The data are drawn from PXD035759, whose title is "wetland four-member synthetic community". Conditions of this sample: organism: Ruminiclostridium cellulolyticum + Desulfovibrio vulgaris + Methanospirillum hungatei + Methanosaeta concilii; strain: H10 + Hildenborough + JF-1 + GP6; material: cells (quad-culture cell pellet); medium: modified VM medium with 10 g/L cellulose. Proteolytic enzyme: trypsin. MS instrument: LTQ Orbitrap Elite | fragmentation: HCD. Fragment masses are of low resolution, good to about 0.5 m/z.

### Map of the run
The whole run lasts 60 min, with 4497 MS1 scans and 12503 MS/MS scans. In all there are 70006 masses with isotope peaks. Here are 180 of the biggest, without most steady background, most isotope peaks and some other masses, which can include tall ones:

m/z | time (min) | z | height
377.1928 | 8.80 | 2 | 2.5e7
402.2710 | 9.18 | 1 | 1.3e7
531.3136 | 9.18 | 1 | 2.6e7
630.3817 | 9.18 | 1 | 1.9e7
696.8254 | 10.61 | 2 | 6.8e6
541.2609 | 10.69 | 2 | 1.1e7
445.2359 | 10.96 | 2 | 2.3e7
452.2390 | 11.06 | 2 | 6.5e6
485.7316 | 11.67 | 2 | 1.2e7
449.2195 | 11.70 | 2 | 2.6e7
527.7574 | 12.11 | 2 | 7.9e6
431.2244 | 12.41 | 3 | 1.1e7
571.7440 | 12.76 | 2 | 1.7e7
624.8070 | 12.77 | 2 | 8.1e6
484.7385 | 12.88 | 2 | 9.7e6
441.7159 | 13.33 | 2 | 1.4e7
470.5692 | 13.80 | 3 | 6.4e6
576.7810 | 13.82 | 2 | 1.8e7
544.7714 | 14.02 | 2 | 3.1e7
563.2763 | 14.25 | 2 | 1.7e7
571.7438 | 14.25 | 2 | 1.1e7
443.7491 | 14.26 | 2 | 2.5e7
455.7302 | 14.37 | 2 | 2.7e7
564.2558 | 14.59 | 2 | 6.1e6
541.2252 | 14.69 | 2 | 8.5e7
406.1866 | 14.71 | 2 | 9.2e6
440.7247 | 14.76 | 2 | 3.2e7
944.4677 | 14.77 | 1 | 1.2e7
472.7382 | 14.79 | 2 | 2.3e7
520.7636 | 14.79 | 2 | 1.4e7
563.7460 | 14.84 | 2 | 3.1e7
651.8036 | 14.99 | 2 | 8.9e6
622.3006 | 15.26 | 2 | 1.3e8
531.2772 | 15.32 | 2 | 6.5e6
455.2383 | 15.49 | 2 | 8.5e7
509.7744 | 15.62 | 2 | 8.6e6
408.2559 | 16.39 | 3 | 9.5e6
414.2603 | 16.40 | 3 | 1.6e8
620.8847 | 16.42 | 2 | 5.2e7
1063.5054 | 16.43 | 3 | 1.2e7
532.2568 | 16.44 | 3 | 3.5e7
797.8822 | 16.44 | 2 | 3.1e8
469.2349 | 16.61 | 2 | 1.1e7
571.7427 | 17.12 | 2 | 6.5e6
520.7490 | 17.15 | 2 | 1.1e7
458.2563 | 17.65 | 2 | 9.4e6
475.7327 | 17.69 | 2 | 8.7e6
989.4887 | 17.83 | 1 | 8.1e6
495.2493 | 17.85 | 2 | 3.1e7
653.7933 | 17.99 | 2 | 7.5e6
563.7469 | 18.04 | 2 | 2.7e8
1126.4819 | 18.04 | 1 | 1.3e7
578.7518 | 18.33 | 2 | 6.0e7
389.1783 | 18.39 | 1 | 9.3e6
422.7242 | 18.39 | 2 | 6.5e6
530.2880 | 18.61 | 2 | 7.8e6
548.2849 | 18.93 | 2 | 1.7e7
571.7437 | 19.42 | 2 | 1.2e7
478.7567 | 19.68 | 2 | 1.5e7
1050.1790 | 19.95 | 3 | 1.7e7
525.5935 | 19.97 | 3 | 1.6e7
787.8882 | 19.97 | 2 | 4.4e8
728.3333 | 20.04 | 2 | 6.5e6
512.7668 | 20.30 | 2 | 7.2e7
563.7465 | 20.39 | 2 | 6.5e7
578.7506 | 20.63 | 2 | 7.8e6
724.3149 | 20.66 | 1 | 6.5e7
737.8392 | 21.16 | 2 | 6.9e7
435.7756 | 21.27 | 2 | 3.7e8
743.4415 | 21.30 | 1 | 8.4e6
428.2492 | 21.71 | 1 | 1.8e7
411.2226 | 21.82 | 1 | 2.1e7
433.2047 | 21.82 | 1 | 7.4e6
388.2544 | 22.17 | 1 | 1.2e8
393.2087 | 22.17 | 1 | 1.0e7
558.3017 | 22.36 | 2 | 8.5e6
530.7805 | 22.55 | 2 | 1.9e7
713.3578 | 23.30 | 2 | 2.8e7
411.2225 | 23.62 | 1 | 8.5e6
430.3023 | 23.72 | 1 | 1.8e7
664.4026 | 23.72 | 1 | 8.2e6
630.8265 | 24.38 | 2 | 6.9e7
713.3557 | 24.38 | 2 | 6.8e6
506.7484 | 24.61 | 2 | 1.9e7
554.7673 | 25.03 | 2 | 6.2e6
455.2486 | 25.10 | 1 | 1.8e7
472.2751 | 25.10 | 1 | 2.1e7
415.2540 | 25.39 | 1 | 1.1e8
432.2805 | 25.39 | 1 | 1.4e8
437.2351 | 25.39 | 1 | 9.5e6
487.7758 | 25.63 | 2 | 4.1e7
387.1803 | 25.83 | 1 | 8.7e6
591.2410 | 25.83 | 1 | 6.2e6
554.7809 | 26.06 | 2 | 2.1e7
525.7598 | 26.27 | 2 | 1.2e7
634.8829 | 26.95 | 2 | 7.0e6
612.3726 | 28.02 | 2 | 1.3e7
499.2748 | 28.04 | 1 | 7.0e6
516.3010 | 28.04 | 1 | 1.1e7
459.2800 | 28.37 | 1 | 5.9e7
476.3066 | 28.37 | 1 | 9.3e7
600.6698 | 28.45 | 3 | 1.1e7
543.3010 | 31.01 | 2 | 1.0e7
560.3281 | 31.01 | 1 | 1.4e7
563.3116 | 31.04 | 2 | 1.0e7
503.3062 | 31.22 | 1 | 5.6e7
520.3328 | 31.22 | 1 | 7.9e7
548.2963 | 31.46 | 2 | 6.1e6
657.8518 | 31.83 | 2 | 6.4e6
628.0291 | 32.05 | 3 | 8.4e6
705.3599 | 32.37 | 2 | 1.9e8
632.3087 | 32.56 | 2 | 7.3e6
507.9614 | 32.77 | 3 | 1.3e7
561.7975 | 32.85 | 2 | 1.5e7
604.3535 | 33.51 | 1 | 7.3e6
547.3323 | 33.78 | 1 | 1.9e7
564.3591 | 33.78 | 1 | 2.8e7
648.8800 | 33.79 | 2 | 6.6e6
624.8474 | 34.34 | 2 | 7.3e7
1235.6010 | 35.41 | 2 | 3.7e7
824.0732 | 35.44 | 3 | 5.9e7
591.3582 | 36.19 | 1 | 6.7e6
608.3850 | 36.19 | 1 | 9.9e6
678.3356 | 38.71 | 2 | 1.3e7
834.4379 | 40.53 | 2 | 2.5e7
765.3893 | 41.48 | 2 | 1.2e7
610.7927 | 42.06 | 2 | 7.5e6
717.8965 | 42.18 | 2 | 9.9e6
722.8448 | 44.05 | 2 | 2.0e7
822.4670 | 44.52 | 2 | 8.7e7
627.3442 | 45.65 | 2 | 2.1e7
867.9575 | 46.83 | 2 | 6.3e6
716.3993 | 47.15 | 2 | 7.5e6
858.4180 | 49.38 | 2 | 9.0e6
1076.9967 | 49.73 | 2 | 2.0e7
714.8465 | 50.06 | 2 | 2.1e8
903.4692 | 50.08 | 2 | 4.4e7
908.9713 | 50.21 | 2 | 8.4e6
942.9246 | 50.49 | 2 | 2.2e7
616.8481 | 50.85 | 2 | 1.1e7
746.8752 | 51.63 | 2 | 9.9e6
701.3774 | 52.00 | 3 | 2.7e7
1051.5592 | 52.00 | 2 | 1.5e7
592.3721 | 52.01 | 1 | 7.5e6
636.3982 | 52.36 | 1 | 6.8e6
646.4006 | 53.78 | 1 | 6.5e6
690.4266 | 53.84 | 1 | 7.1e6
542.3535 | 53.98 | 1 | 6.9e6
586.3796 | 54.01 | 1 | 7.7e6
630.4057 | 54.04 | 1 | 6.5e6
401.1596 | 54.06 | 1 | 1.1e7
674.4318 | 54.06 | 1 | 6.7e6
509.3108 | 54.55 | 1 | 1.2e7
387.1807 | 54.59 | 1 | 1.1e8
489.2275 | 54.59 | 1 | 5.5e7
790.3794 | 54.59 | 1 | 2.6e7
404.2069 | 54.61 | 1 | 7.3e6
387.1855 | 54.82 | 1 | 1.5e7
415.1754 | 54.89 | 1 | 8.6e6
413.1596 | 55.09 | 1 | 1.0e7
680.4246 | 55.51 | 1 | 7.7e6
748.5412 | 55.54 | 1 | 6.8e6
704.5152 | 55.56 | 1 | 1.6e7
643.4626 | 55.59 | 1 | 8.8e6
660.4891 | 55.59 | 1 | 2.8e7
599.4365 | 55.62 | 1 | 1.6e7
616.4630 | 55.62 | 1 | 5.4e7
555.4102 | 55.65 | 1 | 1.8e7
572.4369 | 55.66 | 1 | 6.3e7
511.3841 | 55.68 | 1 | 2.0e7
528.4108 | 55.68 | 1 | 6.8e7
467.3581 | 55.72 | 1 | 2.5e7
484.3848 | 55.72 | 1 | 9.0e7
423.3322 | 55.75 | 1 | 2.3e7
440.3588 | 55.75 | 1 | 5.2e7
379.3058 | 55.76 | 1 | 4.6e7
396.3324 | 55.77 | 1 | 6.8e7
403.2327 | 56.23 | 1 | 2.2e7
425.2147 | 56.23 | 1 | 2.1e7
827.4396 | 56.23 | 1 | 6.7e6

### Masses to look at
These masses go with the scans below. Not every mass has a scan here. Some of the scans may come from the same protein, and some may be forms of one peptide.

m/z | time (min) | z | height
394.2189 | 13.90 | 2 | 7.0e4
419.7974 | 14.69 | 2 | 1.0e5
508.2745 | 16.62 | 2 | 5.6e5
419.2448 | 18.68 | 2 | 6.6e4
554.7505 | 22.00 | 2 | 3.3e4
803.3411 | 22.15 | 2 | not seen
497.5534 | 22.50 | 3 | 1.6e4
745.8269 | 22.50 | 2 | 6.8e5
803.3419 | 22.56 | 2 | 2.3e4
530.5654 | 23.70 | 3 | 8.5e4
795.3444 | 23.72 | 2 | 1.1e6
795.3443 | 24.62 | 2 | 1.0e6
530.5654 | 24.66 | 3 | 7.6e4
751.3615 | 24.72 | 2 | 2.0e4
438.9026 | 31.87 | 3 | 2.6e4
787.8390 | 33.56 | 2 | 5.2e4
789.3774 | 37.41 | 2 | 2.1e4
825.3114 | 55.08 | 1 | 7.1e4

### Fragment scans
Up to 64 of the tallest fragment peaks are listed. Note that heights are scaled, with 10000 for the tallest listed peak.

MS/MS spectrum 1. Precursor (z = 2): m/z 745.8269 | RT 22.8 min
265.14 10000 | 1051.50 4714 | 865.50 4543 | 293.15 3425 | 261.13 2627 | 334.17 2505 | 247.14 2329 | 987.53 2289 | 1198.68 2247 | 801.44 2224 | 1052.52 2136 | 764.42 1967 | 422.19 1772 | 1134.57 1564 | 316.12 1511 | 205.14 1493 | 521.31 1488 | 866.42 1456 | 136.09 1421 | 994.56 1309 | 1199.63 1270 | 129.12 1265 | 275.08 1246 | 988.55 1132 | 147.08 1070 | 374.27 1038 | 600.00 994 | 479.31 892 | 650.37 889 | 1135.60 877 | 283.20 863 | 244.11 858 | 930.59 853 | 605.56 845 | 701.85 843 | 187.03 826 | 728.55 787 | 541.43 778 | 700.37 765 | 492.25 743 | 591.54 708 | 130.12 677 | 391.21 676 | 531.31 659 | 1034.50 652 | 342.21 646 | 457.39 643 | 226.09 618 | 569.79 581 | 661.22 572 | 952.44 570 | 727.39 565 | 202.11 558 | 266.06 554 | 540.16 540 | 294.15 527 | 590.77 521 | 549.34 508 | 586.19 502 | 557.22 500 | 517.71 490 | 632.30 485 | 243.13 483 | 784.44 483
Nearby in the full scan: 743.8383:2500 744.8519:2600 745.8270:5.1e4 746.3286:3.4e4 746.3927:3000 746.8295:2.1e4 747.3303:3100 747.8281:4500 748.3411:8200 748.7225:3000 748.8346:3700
Sequence: EYFGETNEM(+15.99)INK 99%
From: Multifunctional fusion protein (tpiA, B8I4U5)
Annotation: a2 at 265.14 | y9 at 1051.50 | y7 at 865.50 | b2 at 293.15 | y2 at 261.13 | y10 at 1198.68 | y9 iso1 at 1052.52 | y6 at 764.42 | b3-H2O at 422.19 | y4 at 521.31 | y7 iso1 at 866.42 | Y immonium at 136.09 | y8 at 994.56 | y10 iso1 at 1199.63 | y1-H2O at 129.12 | b2-H2O at 275.08 | y1 at 147.08 | y3 at 374.27 | y10^2+ at 600.00 | b4-H2O at 479.31 | y5 at 650.37 | y2-NH3 at 244.11 | y9-NH3 at 1034.50 | b8-H2O at 952.44 | b6 at 727.39 | y5-H2O at 632.30 | y2-H2O at 243.13

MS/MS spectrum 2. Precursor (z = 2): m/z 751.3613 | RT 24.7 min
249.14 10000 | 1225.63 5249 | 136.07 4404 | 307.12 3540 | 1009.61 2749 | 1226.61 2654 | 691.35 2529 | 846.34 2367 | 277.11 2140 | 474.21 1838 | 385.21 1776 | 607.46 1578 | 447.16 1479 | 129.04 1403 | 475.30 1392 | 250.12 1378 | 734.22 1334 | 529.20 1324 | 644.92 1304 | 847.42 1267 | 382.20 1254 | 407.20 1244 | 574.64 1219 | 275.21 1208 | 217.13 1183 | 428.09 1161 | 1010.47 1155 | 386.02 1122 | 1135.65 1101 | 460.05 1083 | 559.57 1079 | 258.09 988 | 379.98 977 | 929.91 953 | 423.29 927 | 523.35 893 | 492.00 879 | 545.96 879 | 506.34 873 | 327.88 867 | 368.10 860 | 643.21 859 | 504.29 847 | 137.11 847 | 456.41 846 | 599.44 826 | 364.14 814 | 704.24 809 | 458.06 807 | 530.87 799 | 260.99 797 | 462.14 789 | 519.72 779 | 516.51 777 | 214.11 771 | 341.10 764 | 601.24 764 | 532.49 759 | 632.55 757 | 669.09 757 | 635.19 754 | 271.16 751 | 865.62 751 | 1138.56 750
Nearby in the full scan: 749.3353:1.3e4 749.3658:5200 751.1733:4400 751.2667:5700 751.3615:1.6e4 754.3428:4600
Sequence: YISEYGSDLAQQK 99%
From: Pyrophosphate--fructose 6-phosphate 1-phosphotransferase (pfp, B8I4R1)
Annotation: a2 at 249.14 | y11 at 1225.63 | y9 at 1009.61 | y11 iso1 at 1226.61 | y8 at 846.34 | b2 at 277.11 | y4 at 474.21 | y3-H2O at 385.21 | y1-H2O at 129.04 | y8 iso1 at 847.42 | y2 at 275.21 | y2-NH3 at 258.09 | b3 at 364.14 | y10 at 1138.56

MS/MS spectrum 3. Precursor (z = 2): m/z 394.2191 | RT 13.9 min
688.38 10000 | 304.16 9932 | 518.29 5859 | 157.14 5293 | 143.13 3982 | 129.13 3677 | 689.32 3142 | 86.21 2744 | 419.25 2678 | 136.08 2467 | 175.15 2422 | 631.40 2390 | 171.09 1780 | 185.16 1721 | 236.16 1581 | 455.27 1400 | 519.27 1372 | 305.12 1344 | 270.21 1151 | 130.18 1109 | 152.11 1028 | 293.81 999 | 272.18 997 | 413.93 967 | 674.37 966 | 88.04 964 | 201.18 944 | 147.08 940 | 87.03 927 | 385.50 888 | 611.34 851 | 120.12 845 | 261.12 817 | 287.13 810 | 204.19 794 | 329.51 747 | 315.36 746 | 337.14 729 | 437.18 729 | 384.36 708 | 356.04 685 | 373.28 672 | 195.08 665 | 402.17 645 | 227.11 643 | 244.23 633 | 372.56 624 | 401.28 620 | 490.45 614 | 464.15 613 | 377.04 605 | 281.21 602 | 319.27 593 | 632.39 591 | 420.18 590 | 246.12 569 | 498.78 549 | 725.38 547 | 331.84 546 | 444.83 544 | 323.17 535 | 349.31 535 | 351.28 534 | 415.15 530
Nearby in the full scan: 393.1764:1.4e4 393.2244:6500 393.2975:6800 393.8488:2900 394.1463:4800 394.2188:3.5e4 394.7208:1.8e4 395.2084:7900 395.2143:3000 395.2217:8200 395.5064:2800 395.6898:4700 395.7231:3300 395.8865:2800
Sequence: VGIVDER 99%
From: Stage III sporulation protein AA (Ccel_1916, B8I3C1)
Annotation: y6 at 688.38 | y2 at 304.16 | y4 at 518.29 | b2 at 157.14 | a2 at 129.13 | y6 iso1 at 689.32 | L/I immonium at 86.21 | y3 at 419.25 | y1 at 175.15 | y5 at 631.40 | y4 iso1 at 519.27 | b3 at 270.21 | p-H2O^2+ at 385.50 | y2-NH3 at 287.13 | y3-NH3 at 402.17 | y3-H2O at 401.28 | y5 iso1 at 632.39 | y3 iso1 at 420.18 | b4-H2O at 351.28

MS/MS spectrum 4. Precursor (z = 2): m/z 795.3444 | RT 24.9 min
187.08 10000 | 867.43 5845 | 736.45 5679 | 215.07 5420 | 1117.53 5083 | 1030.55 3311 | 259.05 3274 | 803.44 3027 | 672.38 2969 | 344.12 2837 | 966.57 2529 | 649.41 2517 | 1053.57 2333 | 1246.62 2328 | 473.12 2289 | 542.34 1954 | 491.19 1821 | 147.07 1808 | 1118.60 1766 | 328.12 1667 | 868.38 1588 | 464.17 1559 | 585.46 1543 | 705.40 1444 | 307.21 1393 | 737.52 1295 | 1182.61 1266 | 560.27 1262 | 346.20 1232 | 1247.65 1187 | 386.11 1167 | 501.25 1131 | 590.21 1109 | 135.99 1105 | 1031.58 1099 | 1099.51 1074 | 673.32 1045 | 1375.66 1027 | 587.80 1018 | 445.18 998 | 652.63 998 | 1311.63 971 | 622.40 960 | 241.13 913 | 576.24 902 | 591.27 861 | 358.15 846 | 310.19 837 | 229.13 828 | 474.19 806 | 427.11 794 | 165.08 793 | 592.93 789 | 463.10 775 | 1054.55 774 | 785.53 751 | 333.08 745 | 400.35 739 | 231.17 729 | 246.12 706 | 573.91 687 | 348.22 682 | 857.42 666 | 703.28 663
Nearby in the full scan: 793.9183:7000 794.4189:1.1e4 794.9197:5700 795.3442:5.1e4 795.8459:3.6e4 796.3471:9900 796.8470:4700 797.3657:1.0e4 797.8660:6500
Sequence: DVEESYMSGQM(+15.99)AVK 99%
From: Pyrophosphate--fructose 6-phosphate 1-phosphotransferase (pfp, B8I4R1)
Annotation: a2 at 187.08 | y8 at 867.43 | y7 at 736.45 | b2 at 215.07 | y10 at 1117.53 | y9 at 1030.55 | b3 at 344.12 | y6 at 649.41 | y11 at 1246.62 | b4 at 473.12 | b5-H2O at 542.34 | y1 at 147.07 | y10 iso1 at 1118.60 | y8 iso1 at 868.38 | y4 at 464.17 | b6-H2O at 705.40 | y7 iso1 at 737.52 | b5 at 560.27 | y11 iso1 at 1247.65 | Y immonium at 135.99 | y9 iso1 at 1031.58 | y10-H2O at 1099.51 | y12 at 1375.66 | a4 at 445.18 | y2-NH3 at 229.13 | b4 iso1 at 474.19 | y2 at 246.12

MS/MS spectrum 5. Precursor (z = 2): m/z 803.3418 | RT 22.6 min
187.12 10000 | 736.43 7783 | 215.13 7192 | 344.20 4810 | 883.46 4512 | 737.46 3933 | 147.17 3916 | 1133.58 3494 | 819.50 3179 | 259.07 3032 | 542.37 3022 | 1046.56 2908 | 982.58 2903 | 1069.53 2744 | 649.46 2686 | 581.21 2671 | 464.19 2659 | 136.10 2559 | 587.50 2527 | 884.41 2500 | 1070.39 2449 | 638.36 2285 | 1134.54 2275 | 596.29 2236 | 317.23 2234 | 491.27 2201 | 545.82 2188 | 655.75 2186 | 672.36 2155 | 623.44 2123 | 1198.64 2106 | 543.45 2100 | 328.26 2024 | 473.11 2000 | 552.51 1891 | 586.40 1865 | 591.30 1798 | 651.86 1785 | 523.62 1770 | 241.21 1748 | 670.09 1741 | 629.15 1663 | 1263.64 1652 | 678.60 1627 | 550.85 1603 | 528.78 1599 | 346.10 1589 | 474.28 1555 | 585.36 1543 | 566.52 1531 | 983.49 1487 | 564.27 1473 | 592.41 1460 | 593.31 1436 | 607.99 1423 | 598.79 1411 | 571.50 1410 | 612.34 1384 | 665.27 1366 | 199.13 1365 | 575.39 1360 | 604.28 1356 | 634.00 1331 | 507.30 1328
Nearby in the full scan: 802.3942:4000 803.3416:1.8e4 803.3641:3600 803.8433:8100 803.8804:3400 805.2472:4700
Relative to scan 4, this peptide measures about 15.99 Da heavier. Shared peaks include that scan's b2, b3, b4, y1, y4, y6 and y7. Moved by the same mass: that scan's y8 to 883.46, y9 to 1046.56, y10 to 1133.58.
Sequence: DVEESYM(+15.99)SGQM(+15.99)AVK 99%
From: Pyrophosphate--fructose 6-phosphate 1-phosphotransferase (pfp, B8I4R1)
Annotation: a2 at 187.12 | y7 at 736.43 | b2 at 215.13 | b3 at 344.20 | y8 at 883.46 | y7 iso1 at 737.46 | y1 at 147.17 | y10 at 1133.58 | b5-H2O at 542.37 | y9 at 1046.56 | y6 at 649.46 | y4 at 464.19 | Y immonium at 136.10 | y8 iso1 at 884.41 | y10 iso1 at 1134.54 | y3 at 317.23 | b4 at 473.11 | y5 at 592.41 | y5-NH3 at 575.39

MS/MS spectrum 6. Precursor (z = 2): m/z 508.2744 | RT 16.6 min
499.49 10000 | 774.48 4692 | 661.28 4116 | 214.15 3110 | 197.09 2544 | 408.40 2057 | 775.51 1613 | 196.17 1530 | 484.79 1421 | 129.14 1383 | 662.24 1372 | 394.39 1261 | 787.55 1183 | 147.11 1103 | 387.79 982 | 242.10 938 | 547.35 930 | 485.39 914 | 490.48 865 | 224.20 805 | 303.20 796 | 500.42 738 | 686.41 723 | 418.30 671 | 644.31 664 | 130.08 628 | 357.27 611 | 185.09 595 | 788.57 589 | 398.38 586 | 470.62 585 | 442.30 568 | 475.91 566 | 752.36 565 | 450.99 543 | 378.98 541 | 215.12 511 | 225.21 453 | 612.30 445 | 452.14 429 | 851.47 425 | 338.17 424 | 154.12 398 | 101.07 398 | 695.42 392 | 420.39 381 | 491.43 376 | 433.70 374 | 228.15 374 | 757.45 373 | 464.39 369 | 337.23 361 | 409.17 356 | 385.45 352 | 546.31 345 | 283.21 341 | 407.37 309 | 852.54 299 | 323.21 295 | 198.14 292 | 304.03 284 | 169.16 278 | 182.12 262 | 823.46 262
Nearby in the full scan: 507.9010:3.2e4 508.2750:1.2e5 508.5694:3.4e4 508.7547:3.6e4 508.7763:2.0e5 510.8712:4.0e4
Sequence: unknown

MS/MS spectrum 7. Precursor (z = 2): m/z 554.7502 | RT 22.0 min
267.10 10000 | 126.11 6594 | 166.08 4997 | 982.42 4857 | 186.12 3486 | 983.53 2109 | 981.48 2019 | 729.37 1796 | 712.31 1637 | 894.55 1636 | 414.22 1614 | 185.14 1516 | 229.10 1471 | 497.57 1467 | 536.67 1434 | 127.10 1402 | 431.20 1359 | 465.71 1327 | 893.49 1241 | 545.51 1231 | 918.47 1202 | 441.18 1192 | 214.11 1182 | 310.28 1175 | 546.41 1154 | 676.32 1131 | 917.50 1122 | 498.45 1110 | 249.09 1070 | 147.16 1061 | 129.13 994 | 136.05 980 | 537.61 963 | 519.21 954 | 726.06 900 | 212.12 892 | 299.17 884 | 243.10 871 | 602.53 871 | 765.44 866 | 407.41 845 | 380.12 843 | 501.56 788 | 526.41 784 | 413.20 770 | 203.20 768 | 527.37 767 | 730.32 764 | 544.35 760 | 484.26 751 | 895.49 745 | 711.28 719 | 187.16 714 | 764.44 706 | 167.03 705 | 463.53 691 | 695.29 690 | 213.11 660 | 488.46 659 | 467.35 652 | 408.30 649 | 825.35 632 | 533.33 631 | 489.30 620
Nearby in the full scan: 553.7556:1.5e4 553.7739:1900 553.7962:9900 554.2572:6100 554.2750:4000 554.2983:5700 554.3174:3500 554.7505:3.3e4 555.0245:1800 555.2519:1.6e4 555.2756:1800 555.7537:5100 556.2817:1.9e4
Sequence: NNSDINAITM(+15.99) 99%
From: Uncharacterized protein (Ccel_3182, B8I0E6)
Annotation: y2 at 267.10 | y1 at 166.08 | b7 at 729.37 | b7-NH3 at 712.31 | b4-NH3 at 414.22 | b2 at 229.10 | b4 at 431.20 | y2-H2O at 249.09 | b2-NH3 at 212.12 | b3-NH3 at 299.17 | y3 at 380.12 | b4-H2O at 413.20 | b7 iso1 at 730.32 | b5 at 544.35 | b7-H2O at 711.28 | b8-NH3 at 825.35

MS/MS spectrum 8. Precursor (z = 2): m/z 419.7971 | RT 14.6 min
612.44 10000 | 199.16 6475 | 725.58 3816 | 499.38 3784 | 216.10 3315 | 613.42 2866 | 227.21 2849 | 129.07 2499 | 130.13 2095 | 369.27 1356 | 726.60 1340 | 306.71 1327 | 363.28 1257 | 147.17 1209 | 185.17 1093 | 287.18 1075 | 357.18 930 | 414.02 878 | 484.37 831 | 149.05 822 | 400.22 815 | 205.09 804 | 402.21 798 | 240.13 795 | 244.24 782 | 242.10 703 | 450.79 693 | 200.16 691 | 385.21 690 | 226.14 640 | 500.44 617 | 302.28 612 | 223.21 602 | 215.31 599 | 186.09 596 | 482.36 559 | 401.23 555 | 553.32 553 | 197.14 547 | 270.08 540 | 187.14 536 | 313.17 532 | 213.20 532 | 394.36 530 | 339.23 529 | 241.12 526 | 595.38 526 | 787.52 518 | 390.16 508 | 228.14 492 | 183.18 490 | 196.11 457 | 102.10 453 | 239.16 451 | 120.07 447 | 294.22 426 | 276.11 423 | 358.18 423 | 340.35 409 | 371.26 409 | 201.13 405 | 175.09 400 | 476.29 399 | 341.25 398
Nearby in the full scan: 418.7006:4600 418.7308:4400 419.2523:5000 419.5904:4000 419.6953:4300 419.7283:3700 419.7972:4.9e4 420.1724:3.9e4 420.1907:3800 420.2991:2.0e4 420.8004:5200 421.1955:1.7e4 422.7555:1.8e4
Sequence: ILIVRPK 99%
From: Uncharacterized protein (Ccel_3182, B8I0E6)
Annotation: y5 at 612.44 | a2 at 199.16 | y6 at 725.58 | y4 at 499.38 | y5 iso1 at 613.42 | b2 at 227.21 | y1-H2O at 129.07 | y6 iso1 at 726.60 | y5^2+ at 306.71 | y6^2+ at 363.28 | y1 at 147.17 | y3 at 400.22 | y2 at 244.24 | y4 iso1 at 500.44 | y4-NH3 at 482.36 | b3 at 340.35

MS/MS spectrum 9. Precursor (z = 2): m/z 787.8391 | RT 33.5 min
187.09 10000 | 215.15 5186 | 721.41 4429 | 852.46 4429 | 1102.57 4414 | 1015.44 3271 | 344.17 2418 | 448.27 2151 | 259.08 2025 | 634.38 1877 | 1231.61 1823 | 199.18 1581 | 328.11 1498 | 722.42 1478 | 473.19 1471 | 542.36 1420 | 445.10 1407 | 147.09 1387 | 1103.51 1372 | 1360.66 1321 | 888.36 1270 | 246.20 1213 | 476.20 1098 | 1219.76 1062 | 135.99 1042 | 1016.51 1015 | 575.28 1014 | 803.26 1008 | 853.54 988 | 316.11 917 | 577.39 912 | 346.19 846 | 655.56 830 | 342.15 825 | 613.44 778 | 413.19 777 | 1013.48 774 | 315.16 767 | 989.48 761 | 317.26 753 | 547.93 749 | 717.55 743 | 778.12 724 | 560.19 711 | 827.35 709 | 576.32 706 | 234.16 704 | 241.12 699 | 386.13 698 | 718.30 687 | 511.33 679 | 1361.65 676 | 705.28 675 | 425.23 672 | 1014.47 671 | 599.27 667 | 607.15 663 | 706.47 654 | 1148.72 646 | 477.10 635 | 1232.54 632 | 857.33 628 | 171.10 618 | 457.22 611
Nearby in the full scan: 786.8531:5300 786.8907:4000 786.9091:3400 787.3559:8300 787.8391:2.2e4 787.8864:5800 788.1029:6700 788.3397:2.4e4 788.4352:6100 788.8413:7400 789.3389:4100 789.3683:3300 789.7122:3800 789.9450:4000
Relative to scan 4, the neutral mass is about 15.01 Da lighter. The peaks in common include scan 4's b2, b3, b4, b5, y1 and y2. Shifted by that mass: scan 4's y6 to 634.38, y7 to 721.41, y8 to 852.46, y9 to 1015.44, y10 to 1102.57.
Sequence: DVEESYMSGQ(+0.98)MAVK 95%
From: Pyrophosphate--fructose 6-phosphate 1-phosphotransferase (pfp, B8I4R1)
Annotation: a2 at 187.09 | b2 at 215.15 | y7 at 721.41 | y8 at 852.46 | y10 at 1102.57 | y9 at 1015.44 | b3 at 344.17 | y4 at 448.27 | y6 at 634.38 | y11 at 1231.61 | y7 iso1 at 722.42 | b4 at 473.19 | b5-H2O at 542.36 | y1 at 147.09 | y10 iso1 at 1103.51 | y12 at 1360.66 | y2 at 246.20 | Y immonium at 135.99 | y9 iso1 at 1016.51 | y8 iso1 at 853.54 | a3 at 316.11 | y5 at 577.39 | y3 at 317.26 | b5 at 560.19 | y12 iso1 at 1361.65 | b6-H2O at 705.28 | y11 iso1 at 1232.54

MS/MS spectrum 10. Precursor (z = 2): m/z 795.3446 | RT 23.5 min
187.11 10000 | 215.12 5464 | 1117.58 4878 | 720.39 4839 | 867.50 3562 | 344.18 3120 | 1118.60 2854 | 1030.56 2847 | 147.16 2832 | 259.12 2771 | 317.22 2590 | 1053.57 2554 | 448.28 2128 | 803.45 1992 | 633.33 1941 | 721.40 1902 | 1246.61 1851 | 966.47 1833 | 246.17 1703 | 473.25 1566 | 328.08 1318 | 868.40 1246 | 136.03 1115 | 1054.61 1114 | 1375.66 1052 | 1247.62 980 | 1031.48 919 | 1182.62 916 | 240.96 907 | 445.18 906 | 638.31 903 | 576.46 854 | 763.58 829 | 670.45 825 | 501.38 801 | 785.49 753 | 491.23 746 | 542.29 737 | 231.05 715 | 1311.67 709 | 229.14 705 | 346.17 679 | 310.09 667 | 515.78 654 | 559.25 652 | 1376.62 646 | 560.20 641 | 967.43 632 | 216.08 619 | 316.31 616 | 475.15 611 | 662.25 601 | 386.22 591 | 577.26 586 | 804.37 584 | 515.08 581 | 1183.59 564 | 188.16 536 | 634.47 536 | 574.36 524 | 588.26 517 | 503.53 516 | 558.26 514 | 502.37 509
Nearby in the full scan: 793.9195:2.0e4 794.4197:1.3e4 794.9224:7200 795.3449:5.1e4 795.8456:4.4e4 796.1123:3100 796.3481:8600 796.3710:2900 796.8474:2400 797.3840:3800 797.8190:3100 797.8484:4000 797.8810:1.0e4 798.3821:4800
Same precursor as scan 4. A modification may sit on another residue here, which would move the fragments between the two sites. The peaks in common include that scan's b4, y1, y2, y8, y9, y10, y11 and y12.
Sequence: DVEESYM(+15.99)SGQMAVK 99%
From: Pyrophosphate--fructose 6-phosphate 1-phosphotransferase (pfp, B8I4R1)
Annotation: a2 at 187.11 | b2 at 215.12 | y10 at 1117.58 | y7 at 720.39 | y8 at 867.50 | b3 at 344.18 | y10 iso1 at 1118.60 | y9 at 1030.56 | y1 at 147.16 | y3 at 317.22 | y4 at 448.28 | y6 at 633.33 | y7 iso1 at 721.40 | y11 at 1246.61 | y2 at 246.17 | b4 at 473.25 | y8 iso1 at 868.40 | Y immonium at 136.03 | y12 at 1375.66 | y11 iso1 at 1247.62 | y9 iso1 at 1031.48 | a4 at 445.18 | y5 at 576.46 | b5-H2O at 542.29 | y2-NH3 at 229.14 | y9^2+ at 515.78 | y12 iso1 at 1376.62 | a3 at 316.31 | y6 iso1 at 634.47 | y5-H2O at 558.26

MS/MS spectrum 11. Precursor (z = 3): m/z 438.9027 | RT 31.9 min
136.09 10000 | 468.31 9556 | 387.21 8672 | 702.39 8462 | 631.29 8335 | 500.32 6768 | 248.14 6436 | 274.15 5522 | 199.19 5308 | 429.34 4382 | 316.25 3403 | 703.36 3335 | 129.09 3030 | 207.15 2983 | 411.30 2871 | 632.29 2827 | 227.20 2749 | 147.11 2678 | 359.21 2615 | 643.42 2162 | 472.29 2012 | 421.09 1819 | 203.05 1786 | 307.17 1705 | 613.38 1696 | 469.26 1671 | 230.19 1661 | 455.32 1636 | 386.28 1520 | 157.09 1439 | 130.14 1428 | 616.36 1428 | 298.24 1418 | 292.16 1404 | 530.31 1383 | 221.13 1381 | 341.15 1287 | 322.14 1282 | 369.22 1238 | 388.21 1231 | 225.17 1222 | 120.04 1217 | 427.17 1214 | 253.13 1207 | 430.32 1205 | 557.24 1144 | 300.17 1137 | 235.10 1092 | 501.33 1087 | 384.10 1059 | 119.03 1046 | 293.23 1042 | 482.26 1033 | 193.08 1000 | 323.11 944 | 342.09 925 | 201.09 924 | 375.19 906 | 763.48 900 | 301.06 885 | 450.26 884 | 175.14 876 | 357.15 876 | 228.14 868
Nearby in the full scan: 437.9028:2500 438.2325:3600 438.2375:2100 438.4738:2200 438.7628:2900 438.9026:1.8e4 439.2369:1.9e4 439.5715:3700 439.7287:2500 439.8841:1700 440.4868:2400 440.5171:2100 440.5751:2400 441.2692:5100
Sequence: IISDAIAYGYTK 99%
From: Uncharacterized protein (Ccel_3182, B8I0E6)
Annotation: Y immonium at 136.09 | y4 at 468.31 | y6 at 702.39 | y5 at 631.29 | b5 at 500.32 | y2 at 248.14 | a2 at 199.19 | b4 at 429.34 | y5^2+ at 316.25 | y6 iso1 at 703.36 | y1-H2O at 129.09 | y3 at 411.30 | y5 iso1 at 632.29 | b2 at 227.20 | y1 at 147.11 | a5 at 472.29 | b6^2+ at 307.17 | b6 at 613.38 | y4 iso1 at 469.26 | y2-H2O at 230.19 | b4 iso1 at 430.32 | b5-H2O at 482.26 | y4-H2O at 450.26

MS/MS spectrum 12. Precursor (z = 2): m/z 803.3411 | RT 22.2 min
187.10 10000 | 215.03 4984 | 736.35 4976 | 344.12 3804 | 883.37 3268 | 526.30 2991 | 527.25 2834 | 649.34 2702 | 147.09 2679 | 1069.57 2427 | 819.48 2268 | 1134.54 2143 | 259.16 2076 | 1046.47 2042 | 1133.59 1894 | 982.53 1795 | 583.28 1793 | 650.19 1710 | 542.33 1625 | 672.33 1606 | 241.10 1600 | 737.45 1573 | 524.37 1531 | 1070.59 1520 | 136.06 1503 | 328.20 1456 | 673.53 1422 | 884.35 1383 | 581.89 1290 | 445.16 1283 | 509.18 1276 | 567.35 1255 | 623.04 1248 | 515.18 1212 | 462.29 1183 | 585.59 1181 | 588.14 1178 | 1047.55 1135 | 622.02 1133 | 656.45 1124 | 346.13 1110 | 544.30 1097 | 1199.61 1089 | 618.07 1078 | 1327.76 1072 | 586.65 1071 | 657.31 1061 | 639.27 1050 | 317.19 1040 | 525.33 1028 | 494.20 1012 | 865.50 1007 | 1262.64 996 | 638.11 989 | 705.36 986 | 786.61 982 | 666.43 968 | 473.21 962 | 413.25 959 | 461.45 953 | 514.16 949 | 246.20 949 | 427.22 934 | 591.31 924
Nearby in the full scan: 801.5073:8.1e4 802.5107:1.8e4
The same precursor as scan 5 and at about the same time. Shared peaks include scan 5's b4, y1, y3, y6, y7, y8, y9 and y10.
Sequence: DVEESYM(+15.99)SGQM(+15.99)AVK 98%
From: Pyrophosphate--fructose 6-phosphate 1-phosphotransferase (pfp, B8I4R1)
Annotation: a2 at 187.10 | b2 at 215.03 | y7 at 736.35 | b3 at 344.12 | y8 at 883.37 | y6 at 649.34 | y1 at 147.09 | y9 at 1046.47 | y10 at 1133.59 | y7 iso1 at 737.45 | Y immonium at 136.06 | y8 iso1 at 884.35 | a4 at 445.16 | y10^2+ at 567.35 | y9 iso1 at 1047.55 | y3 at 317.19 | y11 at 1262.64 | b4 at 473.21 | y2 at 246.20

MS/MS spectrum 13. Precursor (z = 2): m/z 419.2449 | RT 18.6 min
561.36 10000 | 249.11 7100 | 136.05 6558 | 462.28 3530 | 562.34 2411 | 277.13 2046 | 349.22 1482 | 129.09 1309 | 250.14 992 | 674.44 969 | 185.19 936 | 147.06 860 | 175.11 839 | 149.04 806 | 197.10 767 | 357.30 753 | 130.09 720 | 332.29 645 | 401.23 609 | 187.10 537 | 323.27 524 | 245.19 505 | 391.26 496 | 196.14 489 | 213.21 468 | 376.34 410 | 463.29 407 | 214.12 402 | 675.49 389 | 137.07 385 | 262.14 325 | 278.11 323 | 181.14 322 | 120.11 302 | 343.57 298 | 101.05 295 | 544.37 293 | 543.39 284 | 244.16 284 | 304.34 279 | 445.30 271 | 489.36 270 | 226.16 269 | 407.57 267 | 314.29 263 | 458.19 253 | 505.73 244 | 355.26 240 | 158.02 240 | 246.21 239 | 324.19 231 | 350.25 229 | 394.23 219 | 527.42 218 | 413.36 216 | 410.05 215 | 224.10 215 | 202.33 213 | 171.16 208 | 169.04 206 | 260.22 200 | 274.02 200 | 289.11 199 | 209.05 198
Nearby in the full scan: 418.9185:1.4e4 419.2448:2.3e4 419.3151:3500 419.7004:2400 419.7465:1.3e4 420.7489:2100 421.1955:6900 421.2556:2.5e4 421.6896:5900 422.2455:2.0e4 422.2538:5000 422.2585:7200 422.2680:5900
Sequence: YIVLSSR 99%
From: Stage III sporulation protein AA (Ccel_1916, B8I3C1)
Annotation: y5 at 561.36 | a2 at 249.11 | y4 at 462.28 | y5 iso1 at 562.34 | b2 at 277.13 | y3 at 349.22 | y6 at 674.44 | y1 at 175.11 | b3 at 376.34 | y4 iso1 at 463.29 | y6 iso1 at 675.49 | y2 at 262.14 | y5-NH3 at 544.37 | y5-H2O at 543.39 | y2-H2O at 244.16 | b4 at 489.36 | y3 iso1 at 350.25

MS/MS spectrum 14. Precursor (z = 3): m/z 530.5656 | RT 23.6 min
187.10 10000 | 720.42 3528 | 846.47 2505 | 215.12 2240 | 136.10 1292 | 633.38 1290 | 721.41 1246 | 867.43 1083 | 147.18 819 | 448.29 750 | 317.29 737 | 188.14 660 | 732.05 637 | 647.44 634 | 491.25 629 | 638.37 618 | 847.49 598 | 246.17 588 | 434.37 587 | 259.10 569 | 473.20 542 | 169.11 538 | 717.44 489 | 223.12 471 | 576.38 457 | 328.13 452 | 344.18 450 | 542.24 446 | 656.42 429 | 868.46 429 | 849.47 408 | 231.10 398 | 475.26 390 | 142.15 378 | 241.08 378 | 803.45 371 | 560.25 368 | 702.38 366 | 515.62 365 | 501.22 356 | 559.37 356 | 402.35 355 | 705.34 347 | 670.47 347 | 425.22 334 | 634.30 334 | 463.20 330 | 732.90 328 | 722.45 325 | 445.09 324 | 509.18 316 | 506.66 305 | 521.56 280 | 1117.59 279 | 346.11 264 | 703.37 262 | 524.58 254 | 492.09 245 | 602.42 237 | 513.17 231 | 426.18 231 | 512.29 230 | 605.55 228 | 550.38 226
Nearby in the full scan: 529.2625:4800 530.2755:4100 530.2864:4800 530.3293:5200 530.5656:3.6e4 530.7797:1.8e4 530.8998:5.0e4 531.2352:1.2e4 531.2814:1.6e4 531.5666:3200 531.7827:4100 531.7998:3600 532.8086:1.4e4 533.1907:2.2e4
The same neutral mass as scan 10, at another charge and at about the same time. Shared peaks include that scan's y2, y3, y4, y5, y6, y7, y8 and y10.
Sequence: DVEESYM(+15.99)SGQMAVK 99%
From: Pyrophosphate--fructose 6-phosphate 1-phosphotransferase (pfp, B8I4R1)
Annotation: a2 at 187.10 | y7 at 720.42 | b2 at 215.12 | Y immonium at 136.10 | y6 at 633.38 | y7 iso1 at 721.41 | y8 at 867.43 | y1 at 147.18 | y4 at 448.29 | y3 at 317.29 | y2 at 246.17 | y8^2+ at 434.37 | b4 at 473.20 | y5 at 576.38 | b3 at 344.18 | b5-H2O at 542.24 | y8 iso1 at 868.46 | y8-H2O at 849.47 | b5 at 560.25 | y7-H2O at 702.38 | b6-H2O at 705.34 | y6 iso1 at 634.30 | y10 at 1117.59

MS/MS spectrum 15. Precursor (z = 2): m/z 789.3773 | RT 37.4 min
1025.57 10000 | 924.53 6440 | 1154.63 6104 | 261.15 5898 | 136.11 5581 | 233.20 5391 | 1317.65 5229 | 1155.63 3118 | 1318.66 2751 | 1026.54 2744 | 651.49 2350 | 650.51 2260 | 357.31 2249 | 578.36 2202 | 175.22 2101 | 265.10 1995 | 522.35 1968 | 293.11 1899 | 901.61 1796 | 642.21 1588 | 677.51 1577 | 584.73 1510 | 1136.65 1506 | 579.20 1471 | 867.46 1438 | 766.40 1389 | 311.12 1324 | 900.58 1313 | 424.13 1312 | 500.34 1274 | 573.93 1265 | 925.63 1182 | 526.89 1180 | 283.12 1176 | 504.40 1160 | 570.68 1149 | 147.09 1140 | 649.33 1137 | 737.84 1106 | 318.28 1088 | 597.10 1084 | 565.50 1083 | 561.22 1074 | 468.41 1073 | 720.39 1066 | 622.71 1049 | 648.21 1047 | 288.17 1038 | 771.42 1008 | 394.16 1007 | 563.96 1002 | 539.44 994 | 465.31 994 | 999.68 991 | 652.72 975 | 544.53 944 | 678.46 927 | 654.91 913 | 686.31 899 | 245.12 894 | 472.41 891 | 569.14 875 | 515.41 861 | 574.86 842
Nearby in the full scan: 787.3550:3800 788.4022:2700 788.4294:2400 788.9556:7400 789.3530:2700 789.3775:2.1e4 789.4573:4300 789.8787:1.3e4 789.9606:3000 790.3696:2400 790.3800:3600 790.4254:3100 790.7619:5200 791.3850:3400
Sequence: LFYETGTDEAYIR 99%
From: cellulase (Ccel_1298, B8I0S8)
Annotation: y9 at 1025.57 | y8 at 924.53 | y10 at 1154.63 | b2 at 261.15 | Y immonium at 136.11 | a2 at 233.20 | y11 at 1317.65 | y10 iso1 at 1155.63 | y11 iso1 at 1318.66 | y9 iso1 at 1026.54 | y5 at 651.49 | y1 at 175.22 | y4 at 522.35 | y7 at 867.46 | y6 at 766.40 | y8 iso1 at 925.63 | y4-H2O at 504.40 | y2 at 288.17

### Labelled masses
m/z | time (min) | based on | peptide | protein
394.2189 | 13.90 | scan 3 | VGIVDER | Stage III sporulation protein AA (B8I3C1)
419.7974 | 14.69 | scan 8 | ILIVRPK | Uncharacterized protein (B8I0E6)
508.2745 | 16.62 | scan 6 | unlabelled | -
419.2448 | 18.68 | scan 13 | YIVLSSR | Stage III sporulation protein AA (B8I3C1)
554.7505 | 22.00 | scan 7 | NNSDINAITM(+15.99) | Uncharacterized protein (B8I0E6)
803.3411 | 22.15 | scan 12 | DVEESYM(+15.99)SGQM(+15.99)AVK | pfp
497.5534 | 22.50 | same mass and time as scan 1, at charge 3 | EYFGETNEM(+15.99)INK | tpiA
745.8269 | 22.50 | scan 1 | EYFGETNEM(+15.99)INK | tpiA
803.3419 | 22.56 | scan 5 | DVEESYM(+15.99)SGQM(+15.99)AVK | pfp
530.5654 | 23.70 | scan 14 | DVEESYM(+15.99)SGQMAVK | pfp
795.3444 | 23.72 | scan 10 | DVEESYM(+15.99)SGQMAVK | pfp
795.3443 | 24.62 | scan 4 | DVEESYMSGQM(+15.99)AVK | pfp
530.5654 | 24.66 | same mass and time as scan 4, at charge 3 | DVEESYMSGQM(+15.99)AVK | pfp
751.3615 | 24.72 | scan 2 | YISEYGSDLAQQK | pfp
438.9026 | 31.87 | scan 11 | IISDAIAYGYTK | Uncharacterized protein (B8I0E6)
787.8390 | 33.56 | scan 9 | DVEESYMSGQ(+0.98)MAVK | pfp
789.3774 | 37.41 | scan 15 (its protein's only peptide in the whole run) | LFYETGTDEAYIR | cellulase (B8I0S8) (rests on one peptide)
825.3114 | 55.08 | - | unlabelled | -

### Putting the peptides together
- Scans 2, 4, 5, 9, 10, 12 and 14: 2 peptides of Pyrophosphate--fructose 6-phosphate 1-phosphotransferase (pfp, B8I4R1). These scans cover residues 254-266 and 313-326 of its 415 residues.
- Scans 3 and 13: 2 peptides of Stage III sporulation protein AA (Ccel_1916, B8I3C1). These scans cover residues 200-206 and 303-309 of its 331 residues.
- Scans 7, 8 and 11: 3 peptides of Uncharacterized protein (Ccel_3182, B8I0E6). These scans cover residues 103-112, 151-157 and 162-173 of its 236 residues.